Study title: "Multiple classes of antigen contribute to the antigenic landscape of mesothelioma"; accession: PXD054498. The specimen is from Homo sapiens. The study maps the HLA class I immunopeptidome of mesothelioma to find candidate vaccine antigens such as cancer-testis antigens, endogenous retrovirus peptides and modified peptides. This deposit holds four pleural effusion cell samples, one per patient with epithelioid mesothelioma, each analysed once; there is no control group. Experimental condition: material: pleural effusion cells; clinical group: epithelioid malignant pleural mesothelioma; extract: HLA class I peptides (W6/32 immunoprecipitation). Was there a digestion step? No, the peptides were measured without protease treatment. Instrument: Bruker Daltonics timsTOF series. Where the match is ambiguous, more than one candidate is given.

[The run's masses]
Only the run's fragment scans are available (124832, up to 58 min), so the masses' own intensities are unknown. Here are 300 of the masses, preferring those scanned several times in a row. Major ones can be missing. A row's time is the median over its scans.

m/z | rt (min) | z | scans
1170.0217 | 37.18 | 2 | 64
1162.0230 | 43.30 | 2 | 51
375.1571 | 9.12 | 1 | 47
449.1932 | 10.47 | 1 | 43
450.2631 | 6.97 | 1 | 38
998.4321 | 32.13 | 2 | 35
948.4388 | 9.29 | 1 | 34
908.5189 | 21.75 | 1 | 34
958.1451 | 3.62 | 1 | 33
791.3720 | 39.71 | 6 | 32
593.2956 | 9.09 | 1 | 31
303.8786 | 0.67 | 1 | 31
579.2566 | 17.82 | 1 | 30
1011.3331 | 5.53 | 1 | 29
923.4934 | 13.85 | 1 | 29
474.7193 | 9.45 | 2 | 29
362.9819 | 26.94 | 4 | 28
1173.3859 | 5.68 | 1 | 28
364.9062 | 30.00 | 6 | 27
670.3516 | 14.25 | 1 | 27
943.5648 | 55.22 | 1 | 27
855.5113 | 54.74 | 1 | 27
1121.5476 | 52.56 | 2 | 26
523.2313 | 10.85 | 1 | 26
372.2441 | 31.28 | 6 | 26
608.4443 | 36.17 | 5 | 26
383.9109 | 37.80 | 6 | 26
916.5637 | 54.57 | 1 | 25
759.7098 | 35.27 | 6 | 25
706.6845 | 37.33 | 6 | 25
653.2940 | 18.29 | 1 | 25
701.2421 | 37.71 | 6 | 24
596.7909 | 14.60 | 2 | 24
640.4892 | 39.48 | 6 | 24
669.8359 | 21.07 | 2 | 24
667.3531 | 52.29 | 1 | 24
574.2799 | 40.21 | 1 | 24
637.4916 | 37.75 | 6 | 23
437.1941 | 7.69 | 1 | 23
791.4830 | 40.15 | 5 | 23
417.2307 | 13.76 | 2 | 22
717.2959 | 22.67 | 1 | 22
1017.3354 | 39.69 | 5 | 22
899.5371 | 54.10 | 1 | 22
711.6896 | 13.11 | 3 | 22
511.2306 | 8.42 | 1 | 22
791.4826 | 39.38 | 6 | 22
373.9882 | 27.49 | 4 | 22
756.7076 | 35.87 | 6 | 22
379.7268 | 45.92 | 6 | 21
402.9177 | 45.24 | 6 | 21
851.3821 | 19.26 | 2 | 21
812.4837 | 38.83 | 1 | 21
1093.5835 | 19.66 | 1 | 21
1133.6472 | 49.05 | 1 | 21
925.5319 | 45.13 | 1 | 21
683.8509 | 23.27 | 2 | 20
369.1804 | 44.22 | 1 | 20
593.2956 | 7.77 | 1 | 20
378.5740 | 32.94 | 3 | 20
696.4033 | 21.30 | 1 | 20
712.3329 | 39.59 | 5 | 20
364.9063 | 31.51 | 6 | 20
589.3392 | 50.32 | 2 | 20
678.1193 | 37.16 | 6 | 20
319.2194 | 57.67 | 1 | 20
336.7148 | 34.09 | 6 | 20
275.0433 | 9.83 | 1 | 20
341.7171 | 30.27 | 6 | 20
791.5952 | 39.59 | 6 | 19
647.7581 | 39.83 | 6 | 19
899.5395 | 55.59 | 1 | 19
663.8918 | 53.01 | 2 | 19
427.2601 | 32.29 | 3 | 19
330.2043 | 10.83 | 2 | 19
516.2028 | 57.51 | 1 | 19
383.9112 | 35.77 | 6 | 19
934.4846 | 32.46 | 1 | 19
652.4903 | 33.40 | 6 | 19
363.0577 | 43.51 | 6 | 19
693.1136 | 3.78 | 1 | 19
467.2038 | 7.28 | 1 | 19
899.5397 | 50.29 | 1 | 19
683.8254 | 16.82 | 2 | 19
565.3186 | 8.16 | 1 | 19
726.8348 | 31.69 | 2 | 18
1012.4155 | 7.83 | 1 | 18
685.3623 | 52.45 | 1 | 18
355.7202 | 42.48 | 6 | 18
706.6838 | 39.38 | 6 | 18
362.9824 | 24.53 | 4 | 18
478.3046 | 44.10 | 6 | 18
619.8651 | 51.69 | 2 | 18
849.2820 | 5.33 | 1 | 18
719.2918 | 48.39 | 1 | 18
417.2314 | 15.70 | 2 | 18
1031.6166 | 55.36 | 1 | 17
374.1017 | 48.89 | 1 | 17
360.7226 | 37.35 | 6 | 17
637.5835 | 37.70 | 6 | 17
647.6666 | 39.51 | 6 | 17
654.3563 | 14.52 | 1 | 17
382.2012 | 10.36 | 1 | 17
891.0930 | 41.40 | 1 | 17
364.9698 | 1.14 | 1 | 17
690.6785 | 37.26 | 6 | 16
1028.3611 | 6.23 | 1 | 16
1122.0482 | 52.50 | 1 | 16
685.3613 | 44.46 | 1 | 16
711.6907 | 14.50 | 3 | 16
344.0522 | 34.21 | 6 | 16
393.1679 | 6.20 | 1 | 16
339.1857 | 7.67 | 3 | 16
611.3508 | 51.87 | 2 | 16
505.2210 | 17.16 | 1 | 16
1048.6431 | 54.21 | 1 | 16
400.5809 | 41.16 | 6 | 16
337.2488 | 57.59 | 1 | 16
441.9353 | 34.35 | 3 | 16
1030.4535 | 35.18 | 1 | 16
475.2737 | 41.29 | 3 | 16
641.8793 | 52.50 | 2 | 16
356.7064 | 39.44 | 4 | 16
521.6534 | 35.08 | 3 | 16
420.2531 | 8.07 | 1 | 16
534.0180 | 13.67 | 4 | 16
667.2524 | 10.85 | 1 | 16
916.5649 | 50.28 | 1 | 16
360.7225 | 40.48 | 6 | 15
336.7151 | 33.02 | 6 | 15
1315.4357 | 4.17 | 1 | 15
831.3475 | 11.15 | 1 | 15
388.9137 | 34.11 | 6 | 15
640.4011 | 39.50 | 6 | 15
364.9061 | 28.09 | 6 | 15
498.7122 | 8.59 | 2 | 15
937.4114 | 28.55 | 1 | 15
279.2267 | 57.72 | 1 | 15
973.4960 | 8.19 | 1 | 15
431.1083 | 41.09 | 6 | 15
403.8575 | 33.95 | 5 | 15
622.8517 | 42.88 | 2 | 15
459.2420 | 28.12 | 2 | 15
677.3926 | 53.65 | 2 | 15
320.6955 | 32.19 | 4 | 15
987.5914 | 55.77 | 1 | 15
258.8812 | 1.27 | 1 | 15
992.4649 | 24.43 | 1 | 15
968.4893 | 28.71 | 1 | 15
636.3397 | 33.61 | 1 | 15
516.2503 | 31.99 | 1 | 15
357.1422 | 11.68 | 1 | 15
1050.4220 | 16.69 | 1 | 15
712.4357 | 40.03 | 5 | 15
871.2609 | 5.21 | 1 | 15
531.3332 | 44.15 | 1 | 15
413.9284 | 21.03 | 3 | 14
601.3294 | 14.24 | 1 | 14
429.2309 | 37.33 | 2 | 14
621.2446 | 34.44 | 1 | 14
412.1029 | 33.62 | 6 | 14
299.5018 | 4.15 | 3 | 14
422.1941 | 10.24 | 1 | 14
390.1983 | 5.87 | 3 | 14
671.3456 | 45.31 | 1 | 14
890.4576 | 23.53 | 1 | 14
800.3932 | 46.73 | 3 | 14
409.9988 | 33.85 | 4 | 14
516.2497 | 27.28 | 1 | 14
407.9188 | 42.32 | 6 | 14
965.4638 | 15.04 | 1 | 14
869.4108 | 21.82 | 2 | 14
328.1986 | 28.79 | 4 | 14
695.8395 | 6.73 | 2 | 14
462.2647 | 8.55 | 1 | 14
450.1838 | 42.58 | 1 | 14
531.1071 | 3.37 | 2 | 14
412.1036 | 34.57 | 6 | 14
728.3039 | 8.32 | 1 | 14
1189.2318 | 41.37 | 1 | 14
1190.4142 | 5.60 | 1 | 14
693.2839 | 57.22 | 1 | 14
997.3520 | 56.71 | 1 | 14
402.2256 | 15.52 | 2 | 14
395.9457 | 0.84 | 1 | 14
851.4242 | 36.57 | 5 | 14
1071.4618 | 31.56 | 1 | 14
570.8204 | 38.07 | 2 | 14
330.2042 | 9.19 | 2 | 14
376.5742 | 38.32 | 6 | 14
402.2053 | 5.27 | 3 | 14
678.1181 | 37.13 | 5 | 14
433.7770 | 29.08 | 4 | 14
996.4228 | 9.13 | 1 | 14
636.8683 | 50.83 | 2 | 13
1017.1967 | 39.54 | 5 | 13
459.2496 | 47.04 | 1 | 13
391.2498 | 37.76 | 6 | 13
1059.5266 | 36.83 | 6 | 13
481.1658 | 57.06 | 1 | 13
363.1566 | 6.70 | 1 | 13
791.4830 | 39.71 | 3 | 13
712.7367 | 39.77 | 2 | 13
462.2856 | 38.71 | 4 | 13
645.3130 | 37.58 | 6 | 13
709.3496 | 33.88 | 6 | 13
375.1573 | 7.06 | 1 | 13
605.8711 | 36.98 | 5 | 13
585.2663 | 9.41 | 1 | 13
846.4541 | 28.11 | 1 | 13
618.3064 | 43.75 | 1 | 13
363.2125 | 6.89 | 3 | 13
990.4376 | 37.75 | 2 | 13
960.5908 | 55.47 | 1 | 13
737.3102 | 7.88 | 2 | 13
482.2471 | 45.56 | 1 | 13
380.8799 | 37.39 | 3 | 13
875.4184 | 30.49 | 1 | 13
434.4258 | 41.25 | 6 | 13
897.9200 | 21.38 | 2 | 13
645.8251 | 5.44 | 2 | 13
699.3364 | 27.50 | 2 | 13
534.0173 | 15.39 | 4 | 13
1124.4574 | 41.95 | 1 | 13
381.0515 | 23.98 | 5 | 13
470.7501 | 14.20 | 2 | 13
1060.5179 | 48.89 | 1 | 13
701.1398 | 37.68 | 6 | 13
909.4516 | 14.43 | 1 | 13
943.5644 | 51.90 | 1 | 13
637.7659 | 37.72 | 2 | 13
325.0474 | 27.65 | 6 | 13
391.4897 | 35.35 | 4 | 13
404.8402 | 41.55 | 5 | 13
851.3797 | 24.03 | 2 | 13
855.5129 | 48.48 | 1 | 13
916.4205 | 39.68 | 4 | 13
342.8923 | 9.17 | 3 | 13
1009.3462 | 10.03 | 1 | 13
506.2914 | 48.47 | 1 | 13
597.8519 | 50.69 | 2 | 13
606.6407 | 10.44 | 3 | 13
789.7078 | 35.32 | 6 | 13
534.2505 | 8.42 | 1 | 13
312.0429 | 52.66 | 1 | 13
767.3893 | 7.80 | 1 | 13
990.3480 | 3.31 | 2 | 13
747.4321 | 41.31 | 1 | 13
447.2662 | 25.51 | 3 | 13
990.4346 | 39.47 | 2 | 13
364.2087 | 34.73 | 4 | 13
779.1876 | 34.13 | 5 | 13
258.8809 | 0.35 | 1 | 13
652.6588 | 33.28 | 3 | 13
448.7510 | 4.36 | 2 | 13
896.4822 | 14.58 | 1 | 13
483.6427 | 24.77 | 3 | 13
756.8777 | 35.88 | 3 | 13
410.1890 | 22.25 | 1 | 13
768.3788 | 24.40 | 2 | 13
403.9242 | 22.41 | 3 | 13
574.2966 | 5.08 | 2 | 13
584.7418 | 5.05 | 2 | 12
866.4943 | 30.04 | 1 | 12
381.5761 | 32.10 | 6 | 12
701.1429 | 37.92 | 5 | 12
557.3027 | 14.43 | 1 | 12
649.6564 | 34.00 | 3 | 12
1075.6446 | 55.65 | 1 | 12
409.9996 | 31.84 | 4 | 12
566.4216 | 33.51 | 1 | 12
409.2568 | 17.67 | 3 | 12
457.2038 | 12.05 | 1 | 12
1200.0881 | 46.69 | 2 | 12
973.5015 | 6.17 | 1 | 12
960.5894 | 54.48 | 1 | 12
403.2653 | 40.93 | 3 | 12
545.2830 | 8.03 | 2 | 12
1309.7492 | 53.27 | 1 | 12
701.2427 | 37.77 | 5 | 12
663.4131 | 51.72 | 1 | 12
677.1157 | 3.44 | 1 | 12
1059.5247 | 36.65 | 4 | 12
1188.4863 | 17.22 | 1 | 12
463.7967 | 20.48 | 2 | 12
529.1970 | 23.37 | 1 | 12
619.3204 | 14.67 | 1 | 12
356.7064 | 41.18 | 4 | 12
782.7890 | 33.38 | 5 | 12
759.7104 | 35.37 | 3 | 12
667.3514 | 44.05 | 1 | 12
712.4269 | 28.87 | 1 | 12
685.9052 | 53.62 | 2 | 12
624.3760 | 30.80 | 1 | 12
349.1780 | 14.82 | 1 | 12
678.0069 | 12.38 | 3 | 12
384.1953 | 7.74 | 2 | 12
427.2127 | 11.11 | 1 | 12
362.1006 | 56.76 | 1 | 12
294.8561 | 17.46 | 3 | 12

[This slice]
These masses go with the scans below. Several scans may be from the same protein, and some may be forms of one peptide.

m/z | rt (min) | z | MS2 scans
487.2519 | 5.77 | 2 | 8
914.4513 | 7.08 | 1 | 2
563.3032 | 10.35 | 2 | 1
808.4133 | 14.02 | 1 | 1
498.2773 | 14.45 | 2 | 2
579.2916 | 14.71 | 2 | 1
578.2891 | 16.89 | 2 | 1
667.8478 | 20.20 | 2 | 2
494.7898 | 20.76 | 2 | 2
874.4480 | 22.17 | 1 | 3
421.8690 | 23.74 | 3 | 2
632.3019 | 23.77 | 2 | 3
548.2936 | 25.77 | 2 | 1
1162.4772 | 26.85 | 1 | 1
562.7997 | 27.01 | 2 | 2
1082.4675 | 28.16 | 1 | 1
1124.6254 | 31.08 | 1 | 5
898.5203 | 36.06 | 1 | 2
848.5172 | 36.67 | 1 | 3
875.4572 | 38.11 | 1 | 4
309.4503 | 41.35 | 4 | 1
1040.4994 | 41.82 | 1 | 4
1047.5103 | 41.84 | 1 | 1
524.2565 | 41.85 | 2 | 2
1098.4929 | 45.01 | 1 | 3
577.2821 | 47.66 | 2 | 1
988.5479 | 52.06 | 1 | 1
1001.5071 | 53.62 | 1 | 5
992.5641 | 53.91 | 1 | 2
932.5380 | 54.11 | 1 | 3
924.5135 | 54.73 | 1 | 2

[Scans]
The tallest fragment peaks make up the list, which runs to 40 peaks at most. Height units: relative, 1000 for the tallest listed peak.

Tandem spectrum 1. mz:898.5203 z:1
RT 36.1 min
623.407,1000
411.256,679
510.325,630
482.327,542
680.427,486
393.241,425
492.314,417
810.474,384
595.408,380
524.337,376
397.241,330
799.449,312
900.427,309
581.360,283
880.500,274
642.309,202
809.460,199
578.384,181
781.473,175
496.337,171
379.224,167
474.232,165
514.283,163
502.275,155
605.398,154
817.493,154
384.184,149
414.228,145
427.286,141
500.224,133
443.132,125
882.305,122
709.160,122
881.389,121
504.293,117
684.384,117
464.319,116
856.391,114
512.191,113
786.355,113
Best candidate: VPVTLIGEA (confidence 99%)
Protein: 6-phosphogluconate dehydrogenase, decarboxylating (PGD, P52209)
Peaks accounted for: 397.241: b4; 411.256: internal PVTL; 427.286: internal VTLI; 482.327: a5; 492.314: b5-18; 510.325: b5; 524.337: internal PVTLI; 581.360: internal PVTLIG; 595.408: a6; 605.398: b6-18; 623.407: b6; 680.427: b7; 684.384: y7-18; 799.449: y8; 880.500: prec-18

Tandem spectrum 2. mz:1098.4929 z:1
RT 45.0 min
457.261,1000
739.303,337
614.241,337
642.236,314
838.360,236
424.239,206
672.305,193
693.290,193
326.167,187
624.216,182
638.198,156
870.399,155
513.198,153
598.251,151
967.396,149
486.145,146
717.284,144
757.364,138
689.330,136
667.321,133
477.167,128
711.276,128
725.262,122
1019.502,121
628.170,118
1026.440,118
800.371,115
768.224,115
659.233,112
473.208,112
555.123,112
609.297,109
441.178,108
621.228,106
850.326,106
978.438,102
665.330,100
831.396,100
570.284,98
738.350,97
Best candidate: SYFDEPVEL (confidence 99%)
Protein: ADP-ribosylation factor GTPase-activating protein 3 (ARFGAP3, Q9NP61)
Peaks accounted for: 326.167: internal EPV; 457.261: y4; 513.198: b4; 614.241: a5; 624.216: b5-18; 642.236: b5; 739.303: b6; 838.360: b7; 967.396: b8

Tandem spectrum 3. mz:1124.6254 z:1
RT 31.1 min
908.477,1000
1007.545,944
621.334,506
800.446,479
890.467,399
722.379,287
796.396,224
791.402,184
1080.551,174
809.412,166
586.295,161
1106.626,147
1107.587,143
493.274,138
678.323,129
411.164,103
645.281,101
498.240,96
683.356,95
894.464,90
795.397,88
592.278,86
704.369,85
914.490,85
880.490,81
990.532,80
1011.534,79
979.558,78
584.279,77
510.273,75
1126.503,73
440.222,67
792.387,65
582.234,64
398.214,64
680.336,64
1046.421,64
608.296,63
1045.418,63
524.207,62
Best candidate: IPNPAQTSVVV (confidence 99%)
Protein: Integrin beta-4 (ITGB4, P16144)
Peaks accounted for: 493.274: b5; 621.334: b6; 704.369: b7-18; 722.379: b7; 791.402: b8-18; 792.387: b8-17; 800.446: y8; 809.412: b8; 880.490: a9; 890.467: b9-18; 908.477: b9; 914.490: y9; 979.558: a10; 1007.545: b10; 1011.534: y10

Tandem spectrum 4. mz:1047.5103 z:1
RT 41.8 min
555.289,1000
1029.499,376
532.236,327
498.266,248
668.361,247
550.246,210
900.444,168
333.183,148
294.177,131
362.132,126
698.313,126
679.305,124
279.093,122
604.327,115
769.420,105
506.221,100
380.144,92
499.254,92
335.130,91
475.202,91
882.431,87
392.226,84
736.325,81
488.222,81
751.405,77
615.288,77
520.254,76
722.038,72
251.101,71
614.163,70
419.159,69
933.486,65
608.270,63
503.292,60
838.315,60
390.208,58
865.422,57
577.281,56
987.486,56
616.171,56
Best candidate: DYTIGFGKF (confidence 99%)
Protein: Integrin beta-4 (ITGB4, P16144)
Peaks accounted for: 251.101: a2; 279.093: b2; 294.177: y2; 380.144: b3; 390.208: internal GFGK; 498.266: y4; 532.236: b5-18; 550.246: b5; 555.289: y5; 668.361: y6; 679.305: b6-18; 736.325: b7-18; 751.405: y7-18; 769.420: y7; 882.431: b8; 1029.499: prec-18

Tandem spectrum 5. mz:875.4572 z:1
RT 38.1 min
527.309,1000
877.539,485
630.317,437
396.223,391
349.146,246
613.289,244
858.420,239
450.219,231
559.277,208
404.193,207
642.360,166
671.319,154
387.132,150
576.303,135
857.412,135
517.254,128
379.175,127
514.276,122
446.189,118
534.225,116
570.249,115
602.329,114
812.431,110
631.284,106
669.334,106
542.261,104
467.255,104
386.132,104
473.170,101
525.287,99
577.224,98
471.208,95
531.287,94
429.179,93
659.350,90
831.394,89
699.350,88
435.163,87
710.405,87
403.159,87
Best candidate: AYNPLAGGL (confidence 98%)
Protein: Aflatoxin B1 aldehyde reductase member 2 (AKR7A2, O43488) (or a close relative)
Peaks accounted for: 349.146: b3; 396.223: internal NPLA; 429.179: b4-17; 446.189: b4; 527.309: y6; 531.287: a5; 542.261: b5-17; 559.277: b5; 613.289: b6-17; 630.317: b6; 669.334: b7-18; 857.412: prec-18; 858.420: prec-17

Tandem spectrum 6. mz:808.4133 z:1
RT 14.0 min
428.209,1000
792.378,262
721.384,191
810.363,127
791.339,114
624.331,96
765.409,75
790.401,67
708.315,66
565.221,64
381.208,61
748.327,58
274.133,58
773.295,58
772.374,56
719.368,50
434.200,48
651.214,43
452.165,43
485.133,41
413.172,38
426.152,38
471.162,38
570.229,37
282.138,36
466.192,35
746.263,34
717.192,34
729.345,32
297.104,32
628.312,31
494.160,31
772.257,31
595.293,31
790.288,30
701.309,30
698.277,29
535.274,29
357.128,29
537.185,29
Best candidate: SPPVPGPSA (confidence 99%)
Protein: F-box only protein 28 (FBXO28, Q9NVF7)
Peaks accounted for: 274.133: y3; 282.138: b3; 381.208: b4; 428.209: y5; 535.274: b6; 624.331: y7; 719.368: b8; 721.384: y8; 790.401: prec-18

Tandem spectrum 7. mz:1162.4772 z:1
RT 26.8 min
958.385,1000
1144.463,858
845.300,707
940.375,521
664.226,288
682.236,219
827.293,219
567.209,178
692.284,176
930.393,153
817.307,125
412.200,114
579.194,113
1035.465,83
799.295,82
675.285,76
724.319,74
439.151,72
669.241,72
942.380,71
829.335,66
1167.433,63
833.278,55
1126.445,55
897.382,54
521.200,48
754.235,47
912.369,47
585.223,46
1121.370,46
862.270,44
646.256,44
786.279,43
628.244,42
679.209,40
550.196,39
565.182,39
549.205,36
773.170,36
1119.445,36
Best candidate: EHGDQDYIW (confidence 99%)
Protein: Bax inhibitor 1 (TMBIM6, P55061)
Peaks accounted for: 439.151: b4; 549.205: b5-18; 550.196: b5-17; 567.209: b5; 664.226: b6-18; 682.236: b6; 724.319: y5; 817.307: a7; 827.293: b7-18; 845.300: b7; 930.393: a8; 940.375: b8-18; 958.385: b8; 1144.463: prec-18

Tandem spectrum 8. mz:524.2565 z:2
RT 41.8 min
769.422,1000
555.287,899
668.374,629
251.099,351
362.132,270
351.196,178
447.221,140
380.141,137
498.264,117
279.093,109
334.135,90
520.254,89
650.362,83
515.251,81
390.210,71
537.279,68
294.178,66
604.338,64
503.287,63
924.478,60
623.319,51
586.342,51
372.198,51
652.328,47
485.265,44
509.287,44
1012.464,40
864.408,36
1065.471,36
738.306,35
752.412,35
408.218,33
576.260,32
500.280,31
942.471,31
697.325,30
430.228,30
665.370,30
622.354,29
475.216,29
Same neutral mass as scan 4, at another charge and at about the same time. Recurring here: scan 4's b2, b3, y2, y4, y5, y6 and y7.
Best candidate: DYTIGFGKF (confidence 99%)
Protein: Integrin beta-4 (ITGB4, P16144)
Peaks accounted for: 251.099: a2; 279.093: b2; 294.178: y2; 351.196: y3; 362.132: b3-18; 380.141: b3; 390.210: internal GFGK; 475.216: b4-18; 498.264: y4; 515.251: prec-18^2; 555.287: y5; 668.374: y6; 697.325: b6; 752.412: y7-17; 769.422: y7; 864.408: b8-18

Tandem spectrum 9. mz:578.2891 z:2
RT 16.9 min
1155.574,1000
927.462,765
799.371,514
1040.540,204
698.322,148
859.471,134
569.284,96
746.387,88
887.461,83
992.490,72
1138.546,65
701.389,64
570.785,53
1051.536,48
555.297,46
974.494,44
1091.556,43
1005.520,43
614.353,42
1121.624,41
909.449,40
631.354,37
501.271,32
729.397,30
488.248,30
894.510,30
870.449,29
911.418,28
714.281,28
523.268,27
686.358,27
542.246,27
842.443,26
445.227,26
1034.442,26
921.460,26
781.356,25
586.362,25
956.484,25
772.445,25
Best candidate: DIKTRSWSY (confidence 99%)
Protein: Coagulation factor XIII A chain (F13A1, P00488)
Peaks accounted for: 569.284: prec-18^2; 586.362: a5; 614.353: b5; 698.322: y5; 701.389: b6; 781.356: y6-18; 799.371: y6; 859.471: a7; 870.449: b7-17; 887.461: b7; 909.449: y7-18; 927.462: y7; 956.484: b8-18; 974.494: b8; 1040.540: y8; 1155.574: prec

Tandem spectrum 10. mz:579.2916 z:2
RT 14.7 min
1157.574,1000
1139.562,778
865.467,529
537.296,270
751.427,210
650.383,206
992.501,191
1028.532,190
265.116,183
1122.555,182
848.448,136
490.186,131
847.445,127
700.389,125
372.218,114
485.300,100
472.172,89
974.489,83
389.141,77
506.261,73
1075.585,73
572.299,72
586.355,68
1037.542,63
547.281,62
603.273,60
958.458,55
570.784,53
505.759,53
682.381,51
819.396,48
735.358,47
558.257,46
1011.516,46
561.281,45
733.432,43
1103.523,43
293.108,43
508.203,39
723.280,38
Best candidate: EYNTIKDKF (confidence 99%)
Protein: Protein mono-ADP-ribosyltransferase PARP15 (PARP15, Q460N3)
Peaks accounted for: 265.116: a2; 293.108: b2; 372.218: internal KDK; 389.141: b3-18; 485.300: internal IKDK; 490.186: b4-18; 505.759: y8-18^2; 506.261: y8-17^2; 508.203: b4; 537.296: y4; 570.784: prec-17^2; 603.273: b5-18; 650.383: y5; 733.432: y6-18; 751.427: y6; 847.445: y7-18; 848.448: y7-17; 865.467: y7; 974.489: b8-18; 992.501: b8; 1011.516: y8-17; 1028.532: y8; 1157.574: prec

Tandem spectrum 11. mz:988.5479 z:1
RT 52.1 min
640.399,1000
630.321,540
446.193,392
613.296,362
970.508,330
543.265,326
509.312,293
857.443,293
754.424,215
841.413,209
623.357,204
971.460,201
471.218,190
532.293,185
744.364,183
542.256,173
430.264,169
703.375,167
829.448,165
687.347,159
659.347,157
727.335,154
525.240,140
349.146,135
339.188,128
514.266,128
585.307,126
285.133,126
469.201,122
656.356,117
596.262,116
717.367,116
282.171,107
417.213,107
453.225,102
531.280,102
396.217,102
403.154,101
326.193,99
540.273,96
Relative to scan 5, the neutral mass is about 113.09 Da heavier. Shared peaks include scan 5's b3, b4 and b6. Moved by the same mass: scan 5's y6 to 640.399 (y7 here).
Best candidate: AYNPLAGGLL (confidence 99%)
Protein: Aflatoxin B1 aldehyde reductase member 2 (AKR7A2, O43488) (or a close relative)
Peaks accounted for: 349.146: b3; 396.217: internal NPLA; 430.264: y5; 446.193: b4; 509.312: internal PLAGGL; 542.256: b5-17; 613.296: b6-17; 630.321: b6; 640.399: y7; 659.347: a7; 687.347: b7; 727.335: b8-17; 744.364: b8; 754.424: y8; 829.448: a9; 857.443: b9; 970.508: prec-18

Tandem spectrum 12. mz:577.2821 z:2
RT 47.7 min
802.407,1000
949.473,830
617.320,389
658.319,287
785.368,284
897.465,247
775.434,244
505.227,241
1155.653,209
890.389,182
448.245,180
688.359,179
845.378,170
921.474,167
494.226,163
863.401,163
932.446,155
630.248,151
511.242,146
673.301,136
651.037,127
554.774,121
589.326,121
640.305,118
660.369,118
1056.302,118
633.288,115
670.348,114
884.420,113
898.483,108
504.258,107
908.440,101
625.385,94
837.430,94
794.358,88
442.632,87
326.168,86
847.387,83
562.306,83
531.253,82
Best candidate: KYPDLANFW (confidence 99%)
Protein: Formin-like protein 3 (FMNL3, Q8IVF7)
Peaks accounted for: 326.168: internal PDL; 504.258: b4; 511.242: internal PDLAN; 589.326: a5; 617.320: b5; 633.288: y5-17; 658.319: internal PDLANF; 660.369: a6; 670.348: b6-18; 688.359: b6; 785.368: b7-17; 802.407: b7; 845.378: y7-17; 921.474: a8; 932.446: b8-17; 949.473: b8

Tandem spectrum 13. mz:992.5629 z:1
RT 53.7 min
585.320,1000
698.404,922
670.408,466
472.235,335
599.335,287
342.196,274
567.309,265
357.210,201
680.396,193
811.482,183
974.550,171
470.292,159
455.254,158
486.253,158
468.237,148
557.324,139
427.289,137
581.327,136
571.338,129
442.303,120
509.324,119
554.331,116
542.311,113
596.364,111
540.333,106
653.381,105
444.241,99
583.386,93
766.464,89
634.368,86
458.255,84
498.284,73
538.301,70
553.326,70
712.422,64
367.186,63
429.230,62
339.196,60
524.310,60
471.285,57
Best candidate: LLDISGVLY (confidence 95%)
Protein: Phospholysine phosphohistidine inorganic pyrophosphate phosphatase (LHPP, Q9H008)
Peaks accounted for: 342.196: b3; 357.210: internal ISGV; 429.230: internal LDIS; 524.310: b5-18; 542.311: b5; 571.338: a6; 581.327: b6-18; 599.335: b6; 670.408: a7; 680.396: b7-18; 698.404: b7; 811.482: b8; 974.550: prec-18

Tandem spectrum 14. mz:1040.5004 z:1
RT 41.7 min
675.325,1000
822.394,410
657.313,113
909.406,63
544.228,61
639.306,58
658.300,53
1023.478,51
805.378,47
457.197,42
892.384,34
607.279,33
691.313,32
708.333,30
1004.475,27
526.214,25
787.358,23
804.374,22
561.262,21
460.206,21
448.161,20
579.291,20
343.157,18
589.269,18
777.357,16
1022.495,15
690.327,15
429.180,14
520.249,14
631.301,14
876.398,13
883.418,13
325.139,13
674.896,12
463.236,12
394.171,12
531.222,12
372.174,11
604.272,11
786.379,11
Best candidate: FAFPGSTNSL (confidence 99%)
Protein: Integrin beta-4 (ITGB4, P16144)
Peaks accounted for: 343.157: internal PGST; 457.197: internal PGSTN; 463.236: b4; 520.249: b5; 544.228: internal PGSTNS; 561.262: y6-17; 579.291: a6; 589.269: b6-18; 607.279: b6; 657.313: y7-18; 658.300: y7-17; 675.325: y7; 690.327: b7-18; 708.333: b7; 804.374: b8-18; 805.378: b8-17; 822.394: b8; 876.398: y9-17; 892.384: b9-17; 909.406: b9; 1022.495: prec-18; 1023.478: prec-17

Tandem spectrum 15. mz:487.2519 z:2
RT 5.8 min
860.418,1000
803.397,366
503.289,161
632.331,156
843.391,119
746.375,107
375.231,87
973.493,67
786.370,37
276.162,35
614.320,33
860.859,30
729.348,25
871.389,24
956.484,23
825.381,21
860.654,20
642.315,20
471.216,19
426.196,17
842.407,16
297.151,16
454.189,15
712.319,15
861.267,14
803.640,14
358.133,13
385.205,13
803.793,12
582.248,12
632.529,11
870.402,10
Best candidate: LNNEGSLNL (confidence 95%)
Protein: Serine/threonine-protein kinase MRCK alpha (CDC42BPA, Q5VT25)
Peaks accounted for: 358.133: internal NNE; 503.289: y5; 614.320: y6-18; 632.331: y6; 729.348: y7-17; 746.375: y7; 825.381: b8-17; 842.407: b8; 843.391: y8-17; 860.418: y8; 973.493: prec

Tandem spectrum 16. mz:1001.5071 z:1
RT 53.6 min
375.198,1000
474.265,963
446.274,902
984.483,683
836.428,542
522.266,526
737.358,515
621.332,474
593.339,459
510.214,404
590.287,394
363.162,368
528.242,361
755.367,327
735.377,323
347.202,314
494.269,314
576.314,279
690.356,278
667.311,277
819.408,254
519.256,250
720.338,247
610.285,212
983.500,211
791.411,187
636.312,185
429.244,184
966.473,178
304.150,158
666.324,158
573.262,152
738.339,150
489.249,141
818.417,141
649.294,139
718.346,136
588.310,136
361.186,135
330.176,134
Best candidate: VFAGVFNTF (confidence 99%)
Protein: Coagulation factor XIII A chain (F13A1, P00488)
Peaks accounted for: 347.202: a4; 361.186: internal VFN; 363.162: y3-18; 375.198: b4; 446.274: a5; 474.265: b5; 528.242: y4; 593.339: a6; 610.285: y5-17; 621.332: b6; 666.324: y6-18; 667.311: y6-17; 718.346: b7-17; 735.377: b7; 737.358: y7-18; 738.339: y7-17; 755.367: y7; 818.417: b8-18; 819.408: b8-17; 836.428: b8; 983.500: prec-18; 984.483: prec-17

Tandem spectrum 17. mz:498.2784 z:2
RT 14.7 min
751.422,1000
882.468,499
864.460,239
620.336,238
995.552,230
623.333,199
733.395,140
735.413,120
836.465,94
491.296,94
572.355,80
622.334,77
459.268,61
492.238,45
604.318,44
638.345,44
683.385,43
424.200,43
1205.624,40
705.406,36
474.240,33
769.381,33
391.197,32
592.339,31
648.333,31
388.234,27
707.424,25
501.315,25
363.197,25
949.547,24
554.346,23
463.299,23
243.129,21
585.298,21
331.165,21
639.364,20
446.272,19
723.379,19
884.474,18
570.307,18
Best candidate: LMKKAYEL (confidence 65%); alternatively IMKKAYEL (confidence 35%)
Protein: Myocyte-specific enhancer factor 2D (MEF2D, Q14814) (or a close relative)
Peaks accounted for, taking the likeliest candidate: 243.129: y2-18; 363.197: internal KAY; 388.234: internal MKK; 424.200: y3; 459.268: internal MKKA; 491.296: internal KKAY; 492.238: internal KAYE; 501.315: b4; 554.346: b5-18; 572.355: b5; 623.333: y5; 707.424: a6; 735.413: b6; 751.422: y6; 836.465: a7; 864.460: b7; 882.468: y7; 995.552: prec

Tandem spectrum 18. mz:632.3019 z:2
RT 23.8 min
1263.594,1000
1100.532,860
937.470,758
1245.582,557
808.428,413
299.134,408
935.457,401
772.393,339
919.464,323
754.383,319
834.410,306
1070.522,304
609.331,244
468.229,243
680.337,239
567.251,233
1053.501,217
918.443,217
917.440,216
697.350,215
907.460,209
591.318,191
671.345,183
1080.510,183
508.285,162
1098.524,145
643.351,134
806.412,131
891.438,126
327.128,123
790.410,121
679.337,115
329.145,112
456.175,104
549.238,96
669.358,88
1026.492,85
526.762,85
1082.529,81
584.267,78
Best candidate: YYEKLHTYF (confidence 99%)
Protein: Integrin beta-4 (ITGB4, P16144)
Peaks accounted for: 299.134: a2; 327.128: b2; 329.145: y2; 456.175: b3; 468.229: b7^2; 508.285: internal EKLH; 549.238: y4-18; 567.251: y4; 584.267: b4; 669.358: a5; 679.337: b5-18; 680.337: y5; 697.350: b5; 790.410: y6-18; 806.412: a6; 808.428: y6; 834.410: b6; 907.460: a7; 917.440: b7-18; 918.443: b7-17; 919.464: y7-18; 935.457: b7; 937.470: y7; 1070.522: a8; 1080.510: b8-18; 1082.529: y8-18; 1098.524: b8; 1100.532: y8; 1263.594: prec

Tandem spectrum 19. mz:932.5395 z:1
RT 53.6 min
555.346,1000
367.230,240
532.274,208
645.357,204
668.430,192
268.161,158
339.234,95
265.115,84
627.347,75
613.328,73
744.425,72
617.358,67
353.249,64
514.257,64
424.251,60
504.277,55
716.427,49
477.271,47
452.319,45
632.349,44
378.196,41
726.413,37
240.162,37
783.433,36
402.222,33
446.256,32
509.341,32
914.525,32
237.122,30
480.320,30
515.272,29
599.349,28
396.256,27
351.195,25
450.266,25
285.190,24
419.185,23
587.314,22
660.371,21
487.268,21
Best candidate: TYLPGIVGL (confidence 99%)
Protein: Ubiquitin carboxyl-terminal hydrolase 39 (USP39, Q53GS9)
Peaks accounted for: 237.122: a2; 265.115: b2; 268.161: internal LPG; 367.230: internal PGIV; 378.196: b3; 424.251: internal PGIVG; 504.277: a5; 532.274: b5; 555.346: y6; 617.358: a6; 627.347: b6-18; 645.357: b6; 668.430: y7; 716.427: a7; 726.413: b7-18; 744.425: b7; 783.433: b8-18; 914.525: prec-18

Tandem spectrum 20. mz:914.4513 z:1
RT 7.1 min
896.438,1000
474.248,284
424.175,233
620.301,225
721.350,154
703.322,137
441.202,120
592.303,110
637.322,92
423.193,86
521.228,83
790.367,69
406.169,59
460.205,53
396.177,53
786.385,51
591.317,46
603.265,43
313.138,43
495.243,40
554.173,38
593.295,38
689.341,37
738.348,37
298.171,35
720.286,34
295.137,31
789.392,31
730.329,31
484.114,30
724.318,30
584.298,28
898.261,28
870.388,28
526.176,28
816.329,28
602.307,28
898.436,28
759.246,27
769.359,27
Best candidate: QPSQPVTSA (confidence 99%)
Protein: Tight junction protein 1 (TJP1, Q07157)
Peaks accounted for: 298.171: internal PVT; 423.193: b4-18; 424.175: b4-17; 441.202: b4; 474.248: y5; 521.228: b5-17; 584.298: y6-18; 602.307: y6; 620.301: b6-17; 637.322: b6; 689.341: y7; 721.350: b7-17; 769.359: y8-17; 786.385: y8; 896.438: prec-18

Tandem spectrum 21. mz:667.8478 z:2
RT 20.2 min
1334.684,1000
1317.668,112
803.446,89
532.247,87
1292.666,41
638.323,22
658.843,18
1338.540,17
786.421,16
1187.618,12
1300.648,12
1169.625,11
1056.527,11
Best candidate: RPYDPRRDLF (confidence 90%)
Protein: Coagulation factor XIII A chain (F13A1, P00488)
Peaks accounted for: 532.247: b4; 658.843: prec-18^2; 786.421: y6-17; 803.446: y6; 1056.527: b8; 1169.625: b9; 1334.684: prec

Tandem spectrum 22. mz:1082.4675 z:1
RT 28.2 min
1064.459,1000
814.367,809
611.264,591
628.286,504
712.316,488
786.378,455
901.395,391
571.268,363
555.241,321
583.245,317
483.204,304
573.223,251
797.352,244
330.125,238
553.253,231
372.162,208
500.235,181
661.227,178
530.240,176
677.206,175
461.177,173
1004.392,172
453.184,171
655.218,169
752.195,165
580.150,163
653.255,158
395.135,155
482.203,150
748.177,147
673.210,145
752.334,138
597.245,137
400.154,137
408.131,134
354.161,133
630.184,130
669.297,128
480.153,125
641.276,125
Best candidate: QIEEAGWSY (confidence 99%)
Protein: ATP-dependent 6-phosphofructokinase, muscle type (PFKM, P08237)
Peaks accounted for: 330.125: internal EEA; 483.204: b4-17; 500.235: b4; 553.253: b5-18; 571.268: b5; 583.245: y5; 611.264: b6-17; 628.286: b6; 786.378: a7; 797.352: b7-17; 814.367: b7; 901.395: b8; 1064.459: prec-18

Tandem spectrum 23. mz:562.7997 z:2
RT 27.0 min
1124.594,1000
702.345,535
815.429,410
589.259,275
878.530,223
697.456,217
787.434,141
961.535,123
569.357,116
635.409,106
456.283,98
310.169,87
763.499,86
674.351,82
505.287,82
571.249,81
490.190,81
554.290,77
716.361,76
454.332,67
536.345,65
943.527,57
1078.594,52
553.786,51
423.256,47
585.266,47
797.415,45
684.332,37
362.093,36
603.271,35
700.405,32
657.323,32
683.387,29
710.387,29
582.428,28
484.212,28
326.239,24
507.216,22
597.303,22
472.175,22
Best candidate: DMDKVLLKY (confidence 99%)
Protein: Myocyte-specific enhancer factor 2D (MEF2D, Q14814) (or a close relative)
Peaks accounted for: 310.169: y2; 326.239: internal VLL; 362.093: b3; 423.256: y3; 454.332: internal KVLL; 456.283: internal DKVL; 472.175: b4-18; 490.190: b4; 505.287: y8^2; 536.345: y4; 553.786: prec-18^2; 554.290: prec-17^2; 571.249: b5-18; 589.259: b5; 635.409: y5; 674.351: a6; 684.332: b6-18; 702.345: b6; 763.499: y6; 787.434: a7; 797.415: b7-18; 815.429: b7; 878.530: y7; 943.527: b8; 1124.594: prec

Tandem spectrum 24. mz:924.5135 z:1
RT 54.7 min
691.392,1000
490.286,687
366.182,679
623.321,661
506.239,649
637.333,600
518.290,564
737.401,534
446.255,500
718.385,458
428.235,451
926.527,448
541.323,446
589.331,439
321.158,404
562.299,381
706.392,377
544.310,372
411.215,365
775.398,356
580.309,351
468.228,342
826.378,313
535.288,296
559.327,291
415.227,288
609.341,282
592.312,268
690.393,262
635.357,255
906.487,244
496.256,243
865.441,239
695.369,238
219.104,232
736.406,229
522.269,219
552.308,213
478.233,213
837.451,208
Best candidate: FAFLTGVGL (confidence 99%)
Protein: Bax inhibitor 1 (TMBIM6, P55061)
Peaks accounted for: 219.104: b2; 366.182: b3; 428.235: y5-18; 446.255: y5; 541.323: y6-18; 552.308: a5; 559.327: y6; 562.299: b5-18; 580.309: b5; 609.341: a6; 637.333: b6; 706.392: y7; 718.385: b7-18; 736.406: b7; 775.398: b8-18; 906.487: prec-18

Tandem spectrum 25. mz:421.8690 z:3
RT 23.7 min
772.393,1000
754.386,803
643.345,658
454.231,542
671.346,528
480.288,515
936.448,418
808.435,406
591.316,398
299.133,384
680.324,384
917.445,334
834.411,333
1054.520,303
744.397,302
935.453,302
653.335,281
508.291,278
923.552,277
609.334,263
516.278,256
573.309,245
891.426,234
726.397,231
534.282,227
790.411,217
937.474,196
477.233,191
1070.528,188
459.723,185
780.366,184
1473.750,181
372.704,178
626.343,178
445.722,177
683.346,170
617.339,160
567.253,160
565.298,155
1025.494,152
The same neutral mass as scan 18, at another charge and at about the same time. Recurring here: scan 18's b6, b7, y4, y6 and y7.
Best candidate: YYEKLHTYF (confidence 99%)
Protein: Integrin beta-4 (ITGB4, P16144)
Peaks accounted for: 299.133: a2; 459.723: b7-17^2; 480.288: internal KLHT; 508.291: internal EKLH; 534.282: internal YEKL; 567.253: y4; 790.411: y6-18; 808.435: y6; 834.411: b6; 917.445: b7-18; 935.453: b7; 937.474: y7

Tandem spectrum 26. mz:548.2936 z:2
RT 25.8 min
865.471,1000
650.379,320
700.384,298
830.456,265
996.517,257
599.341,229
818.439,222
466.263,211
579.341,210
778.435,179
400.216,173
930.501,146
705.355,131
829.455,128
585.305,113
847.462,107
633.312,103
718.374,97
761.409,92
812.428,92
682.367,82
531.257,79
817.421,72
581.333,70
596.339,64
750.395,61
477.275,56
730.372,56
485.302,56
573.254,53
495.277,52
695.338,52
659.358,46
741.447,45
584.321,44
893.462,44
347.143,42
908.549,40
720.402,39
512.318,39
Best candidate: VMSQALKATF (confidence 99%)
Protein: Protein C-ets-2 (ETS2, P15036)
Peaks accounted for: 400.216: internal SQAL; 466.263: y4; 579.341: y5; 650.379: y6; 761.409: y7-17; 778.435: y7; 812.428: b8-17; 829.455: b8; 847.462: y8-18; 865.471: y8; 930.501: b9; 996.517: y9

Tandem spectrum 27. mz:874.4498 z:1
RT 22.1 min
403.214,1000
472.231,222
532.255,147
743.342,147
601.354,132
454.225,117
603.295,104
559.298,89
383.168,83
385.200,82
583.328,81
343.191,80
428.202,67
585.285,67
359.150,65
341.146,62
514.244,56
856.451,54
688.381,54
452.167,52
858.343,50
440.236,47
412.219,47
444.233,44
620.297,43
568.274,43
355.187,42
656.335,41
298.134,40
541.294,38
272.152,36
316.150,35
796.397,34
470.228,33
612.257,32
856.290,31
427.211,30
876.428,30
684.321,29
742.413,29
Best candidate: SAIAEPSSL (confidence 99%)
Protein: ADP-ribosylation factor GTPase-activating protein 3 (ARFGAP3, Q9NP61)
Peaks accounted for: 272.152: b3; 298.134: internal AEP; 343.191: b4; 385.200: y4-18; 403.214: y4; 444.233: a5; 454.225: b5-18; 472.231: b5; 514.244: y5-18; 532.255: y5; 585.285: y6-18; 603.295: y6; 743.342: b8; 856.451: prec-18

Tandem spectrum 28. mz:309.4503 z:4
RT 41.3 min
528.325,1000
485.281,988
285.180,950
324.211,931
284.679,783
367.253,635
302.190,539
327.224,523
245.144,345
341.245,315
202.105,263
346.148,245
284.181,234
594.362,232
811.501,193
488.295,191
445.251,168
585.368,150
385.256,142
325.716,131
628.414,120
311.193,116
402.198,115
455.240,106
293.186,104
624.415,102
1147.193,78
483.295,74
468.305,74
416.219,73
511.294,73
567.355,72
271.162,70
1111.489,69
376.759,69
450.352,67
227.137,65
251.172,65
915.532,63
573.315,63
Best candidate: none found

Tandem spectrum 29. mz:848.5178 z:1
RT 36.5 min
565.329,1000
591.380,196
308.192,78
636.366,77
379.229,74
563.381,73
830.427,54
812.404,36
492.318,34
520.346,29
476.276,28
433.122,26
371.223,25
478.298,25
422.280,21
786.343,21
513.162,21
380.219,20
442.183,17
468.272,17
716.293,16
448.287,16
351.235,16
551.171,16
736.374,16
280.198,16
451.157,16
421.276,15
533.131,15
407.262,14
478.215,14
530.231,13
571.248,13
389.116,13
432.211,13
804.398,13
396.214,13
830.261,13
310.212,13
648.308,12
Best candidate: LVAPPLPAA (confidence 95%)
Protein: BOS complex subunit NCLN (NCLN, Q969V3)
Peaks accounted for: 308.192: internal PPL; 371.223: y4; 379.229: internal APPL; 468.272: y5; 476.276: internal PPLPA; 478.298: b5; 563.381: a6; 565.329: y6; 591.380: b6; 636.366: y7

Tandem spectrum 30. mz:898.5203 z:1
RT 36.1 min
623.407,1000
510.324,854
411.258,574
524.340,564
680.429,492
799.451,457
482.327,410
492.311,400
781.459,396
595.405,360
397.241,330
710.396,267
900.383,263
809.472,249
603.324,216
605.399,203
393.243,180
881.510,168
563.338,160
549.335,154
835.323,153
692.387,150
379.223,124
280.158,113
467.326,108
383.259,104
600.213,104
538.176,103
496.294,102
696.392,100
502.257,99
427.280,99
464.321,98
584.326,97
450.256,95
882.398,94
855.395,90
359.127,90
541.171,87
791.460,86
Same precursor as scan 1 and at about the same time. Shared peaks include scan 1's b4, b5, b6, b7 and y8.
Best candidate: VPVTLIGEA (confidence 99%)
Protein: 6-phosphogluconate dehydrogenase, decarboxylating (PGD, P52209)
Peaks accounted for: 397.241: b4; 411.258: internal PVTL; 482.327: a5; 492.311: b5-18; 510.324: b5; 524.340: internal PVTLI; 595.405: a6; 603.324: y6; 605.399: b6-18; 623.407: b6; 680.429: b7; 791.460: b8-18; 799.451: y8; 809.472: b8

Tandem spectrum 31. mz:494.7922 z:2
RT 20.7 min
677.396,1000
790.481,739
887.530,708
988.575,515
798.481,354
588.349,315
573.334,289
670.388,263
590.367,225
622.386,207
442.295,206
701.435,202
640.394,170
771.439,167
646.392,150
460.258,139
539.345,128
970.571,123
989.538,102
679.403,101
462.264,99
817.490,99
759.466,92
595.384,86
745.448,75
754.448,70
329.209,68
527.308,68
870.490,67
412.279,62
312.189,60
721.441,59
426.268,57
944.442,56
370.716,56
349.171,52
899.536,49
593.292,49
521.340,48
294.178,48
Best candidate: TPLSKLMKA (confidence 99%)
Protein: Small ubiquitin-related modifier 3 (SUMO3, P55854) (or a close relative)
Peaks accounted for: 294.178: b3-18; 312.189: b3; 426.268: internal PLSK; 442.295: internal LSKL; 460.258: internal SKLM; 462.264: y4; 527.308: b5; 539.345: internal PLSKL; 573.334: y5-17; 590.367: y5; 622.386: b6-18; 640.394: b6; 670.388: internal PLSKLM; 677.396: y6; 771.439: b7; 790.481: y7; 870.490: y8-17; 887.530: y8; 899.536: b8; 988.575: prec

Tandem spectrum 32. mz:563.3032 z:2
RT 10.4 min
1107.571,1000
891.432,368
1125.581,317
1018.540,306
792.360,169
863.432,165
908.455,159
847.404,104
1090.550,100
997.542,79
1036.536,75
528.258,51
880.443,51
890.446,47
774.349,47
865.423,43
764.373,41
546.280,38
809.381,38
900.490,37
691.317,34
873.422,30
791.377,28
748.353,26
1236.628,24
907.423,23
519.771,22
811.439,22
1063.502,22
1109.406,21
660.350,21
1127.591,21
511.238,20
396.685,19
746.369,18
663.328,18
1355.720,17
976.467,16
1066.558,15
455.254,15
Best candidate: QPYRYTVKA (confidence 98%)
Protein: Integrin beta-4 (ITGB4, P16144)
Peaks accounted for: 396.685: b6-17^2; 528.258: b4-17; 691.317: b5-17; 791.377: b6-18; 792.360: b6-17; 809.381: b6; 890.446: b7-18; 891.432: b7-17; 900.490: y7; 908.455: b7; 997.542: y8; 1018.540: b8-18; 1036.536: b8; 1125.581: prec

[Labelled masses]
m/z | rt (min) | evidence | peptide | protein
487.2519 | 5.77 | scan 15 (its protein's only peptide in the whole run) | LNNEGSLNL | CDC42BPA (rests on one peptide)
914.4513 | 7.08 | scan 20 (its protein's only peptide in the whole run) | QPSQPVTSA | TJP1 (rests on one peptide)
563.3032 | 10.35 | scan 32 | QPYRYTVKA | ITGB4
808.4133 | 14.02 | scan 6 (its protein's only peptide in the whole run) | SPPVPGPSA | FBXO28 (rests on one peptide)
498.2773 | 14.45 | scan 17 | LMKKAYEL (I or L uncertain) | MEF2D (or a close relative)
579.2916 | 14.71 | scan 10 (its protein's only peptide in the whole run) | EYNTIKDKF | PARP15 (rests on one peptide)
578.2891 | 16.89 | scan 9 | DIKTRSWSY | F13A1
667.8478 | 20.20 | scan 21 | RPYDPRRDLF | F13A1
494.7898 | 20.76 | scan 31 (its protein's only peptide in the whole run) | TPLSKLMKA | SUMO3 (or a close relative) (rests on one peptide)
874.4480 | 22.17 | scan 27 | SAIAEPSSL | ARFGAP3
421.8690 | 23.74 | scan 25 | YYEKLHTYF | ITGB4
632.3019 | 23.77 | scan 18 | YYEKLHTYF | ITGB4
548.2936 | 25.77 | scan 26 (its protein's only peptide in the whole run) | VMSQALKATF | ETS2 (rests on one peptide)
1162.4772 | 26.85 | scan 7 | EHGDQDYIW | TMBIM6
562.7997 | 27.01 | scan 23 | DMDKVLLKY | MEF2D (or a close relative)
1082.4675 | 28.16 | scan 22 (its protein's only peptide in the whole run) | QIEEAGWSY | PFKM (rests on one peptide)
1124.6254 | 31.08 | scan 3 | IPNPAQTSVVV | ITGB4
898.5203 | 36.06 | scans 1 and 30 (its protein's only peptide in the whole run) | VPVTLIGEA | PGD (rests on one peptide)
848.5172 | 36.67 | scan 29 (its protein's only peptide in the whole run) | LVAPPLPAA | NCLN (rests on one peptide)
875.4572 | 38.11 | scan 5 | AYNPLAGGL | AKR7A2 (or a close relative)
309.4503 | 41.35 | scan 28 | unknown | -
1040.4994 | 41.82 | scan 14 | FAFPGSTNSL | ITGB4
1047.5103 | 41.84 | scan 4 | DYTIGFGKF | ITGB4
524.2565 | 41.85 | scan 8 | DYTIGFGKF | ITGB4
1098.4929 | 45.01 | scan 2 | SYFDEPVEL | ARFGAP3
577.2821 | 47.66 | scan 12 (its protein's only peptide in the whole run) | KYPDLANFW | FMNL3 (rests on one peptide)
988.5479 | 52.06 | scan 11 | AYNPLAGGLL | AKR7A2 (or a close relative)
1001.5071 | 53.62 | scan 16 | VFAGVFNTF | F13A1
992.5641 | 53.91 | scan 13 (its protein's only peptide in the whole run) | LLDISGVLY | LHPP (rests on one peptide)
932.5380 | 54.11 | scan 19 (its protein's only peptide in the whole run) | TYLPGIVGL | USP39 (rests on one peptide)
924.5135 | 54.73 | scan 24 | FAFLTGVGL | TMBIM6

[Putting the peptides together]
- Scans 2 and 27: 2 peptides of ADP-ribosylation factor GTPase-activating protein 3 (ARFGAP3, Q9NP61). These scans cover residues 167-175 and 355-363 of its 516 residues.
- Scans 3, 4, 8, 14, 18, 25 and 32: 5 peptides of Integrin beta-4 (ITGB4, P16144). These scans cover residues 166-174, 332-340, 1292-1300, 1449-1458 and 1577-1587 of its 1822 residues.
- Scans 5 and 11: 2 peptides of Aflatoxin B1 aldehyde reductase member 2 (AKR7A2, O43488). These scans cover residues 224-233 of its 359 residues. Each could also come from a close relative.
- Scans 7 and 24: 2 peptides of Bax inhibitor 1 (TMBIM6, P55061). These scans cover residues 91-99 and 197-205 of its 237 residues.
- Scans 9, 16 and 21: 3 peptides of Coagulation factor XIII A chain (F13A1, P00488). These scans cover residues 91-100, 220-228 and 317-325 of its 732 residues.
- Scans 17 and 23: 2 peptides of Myocyte-specific enhancer factor 2D (MEF2D, Q14814). These scans cover residues 28-35 and 61-69 of its 521 residues. Each could also come from a close relative.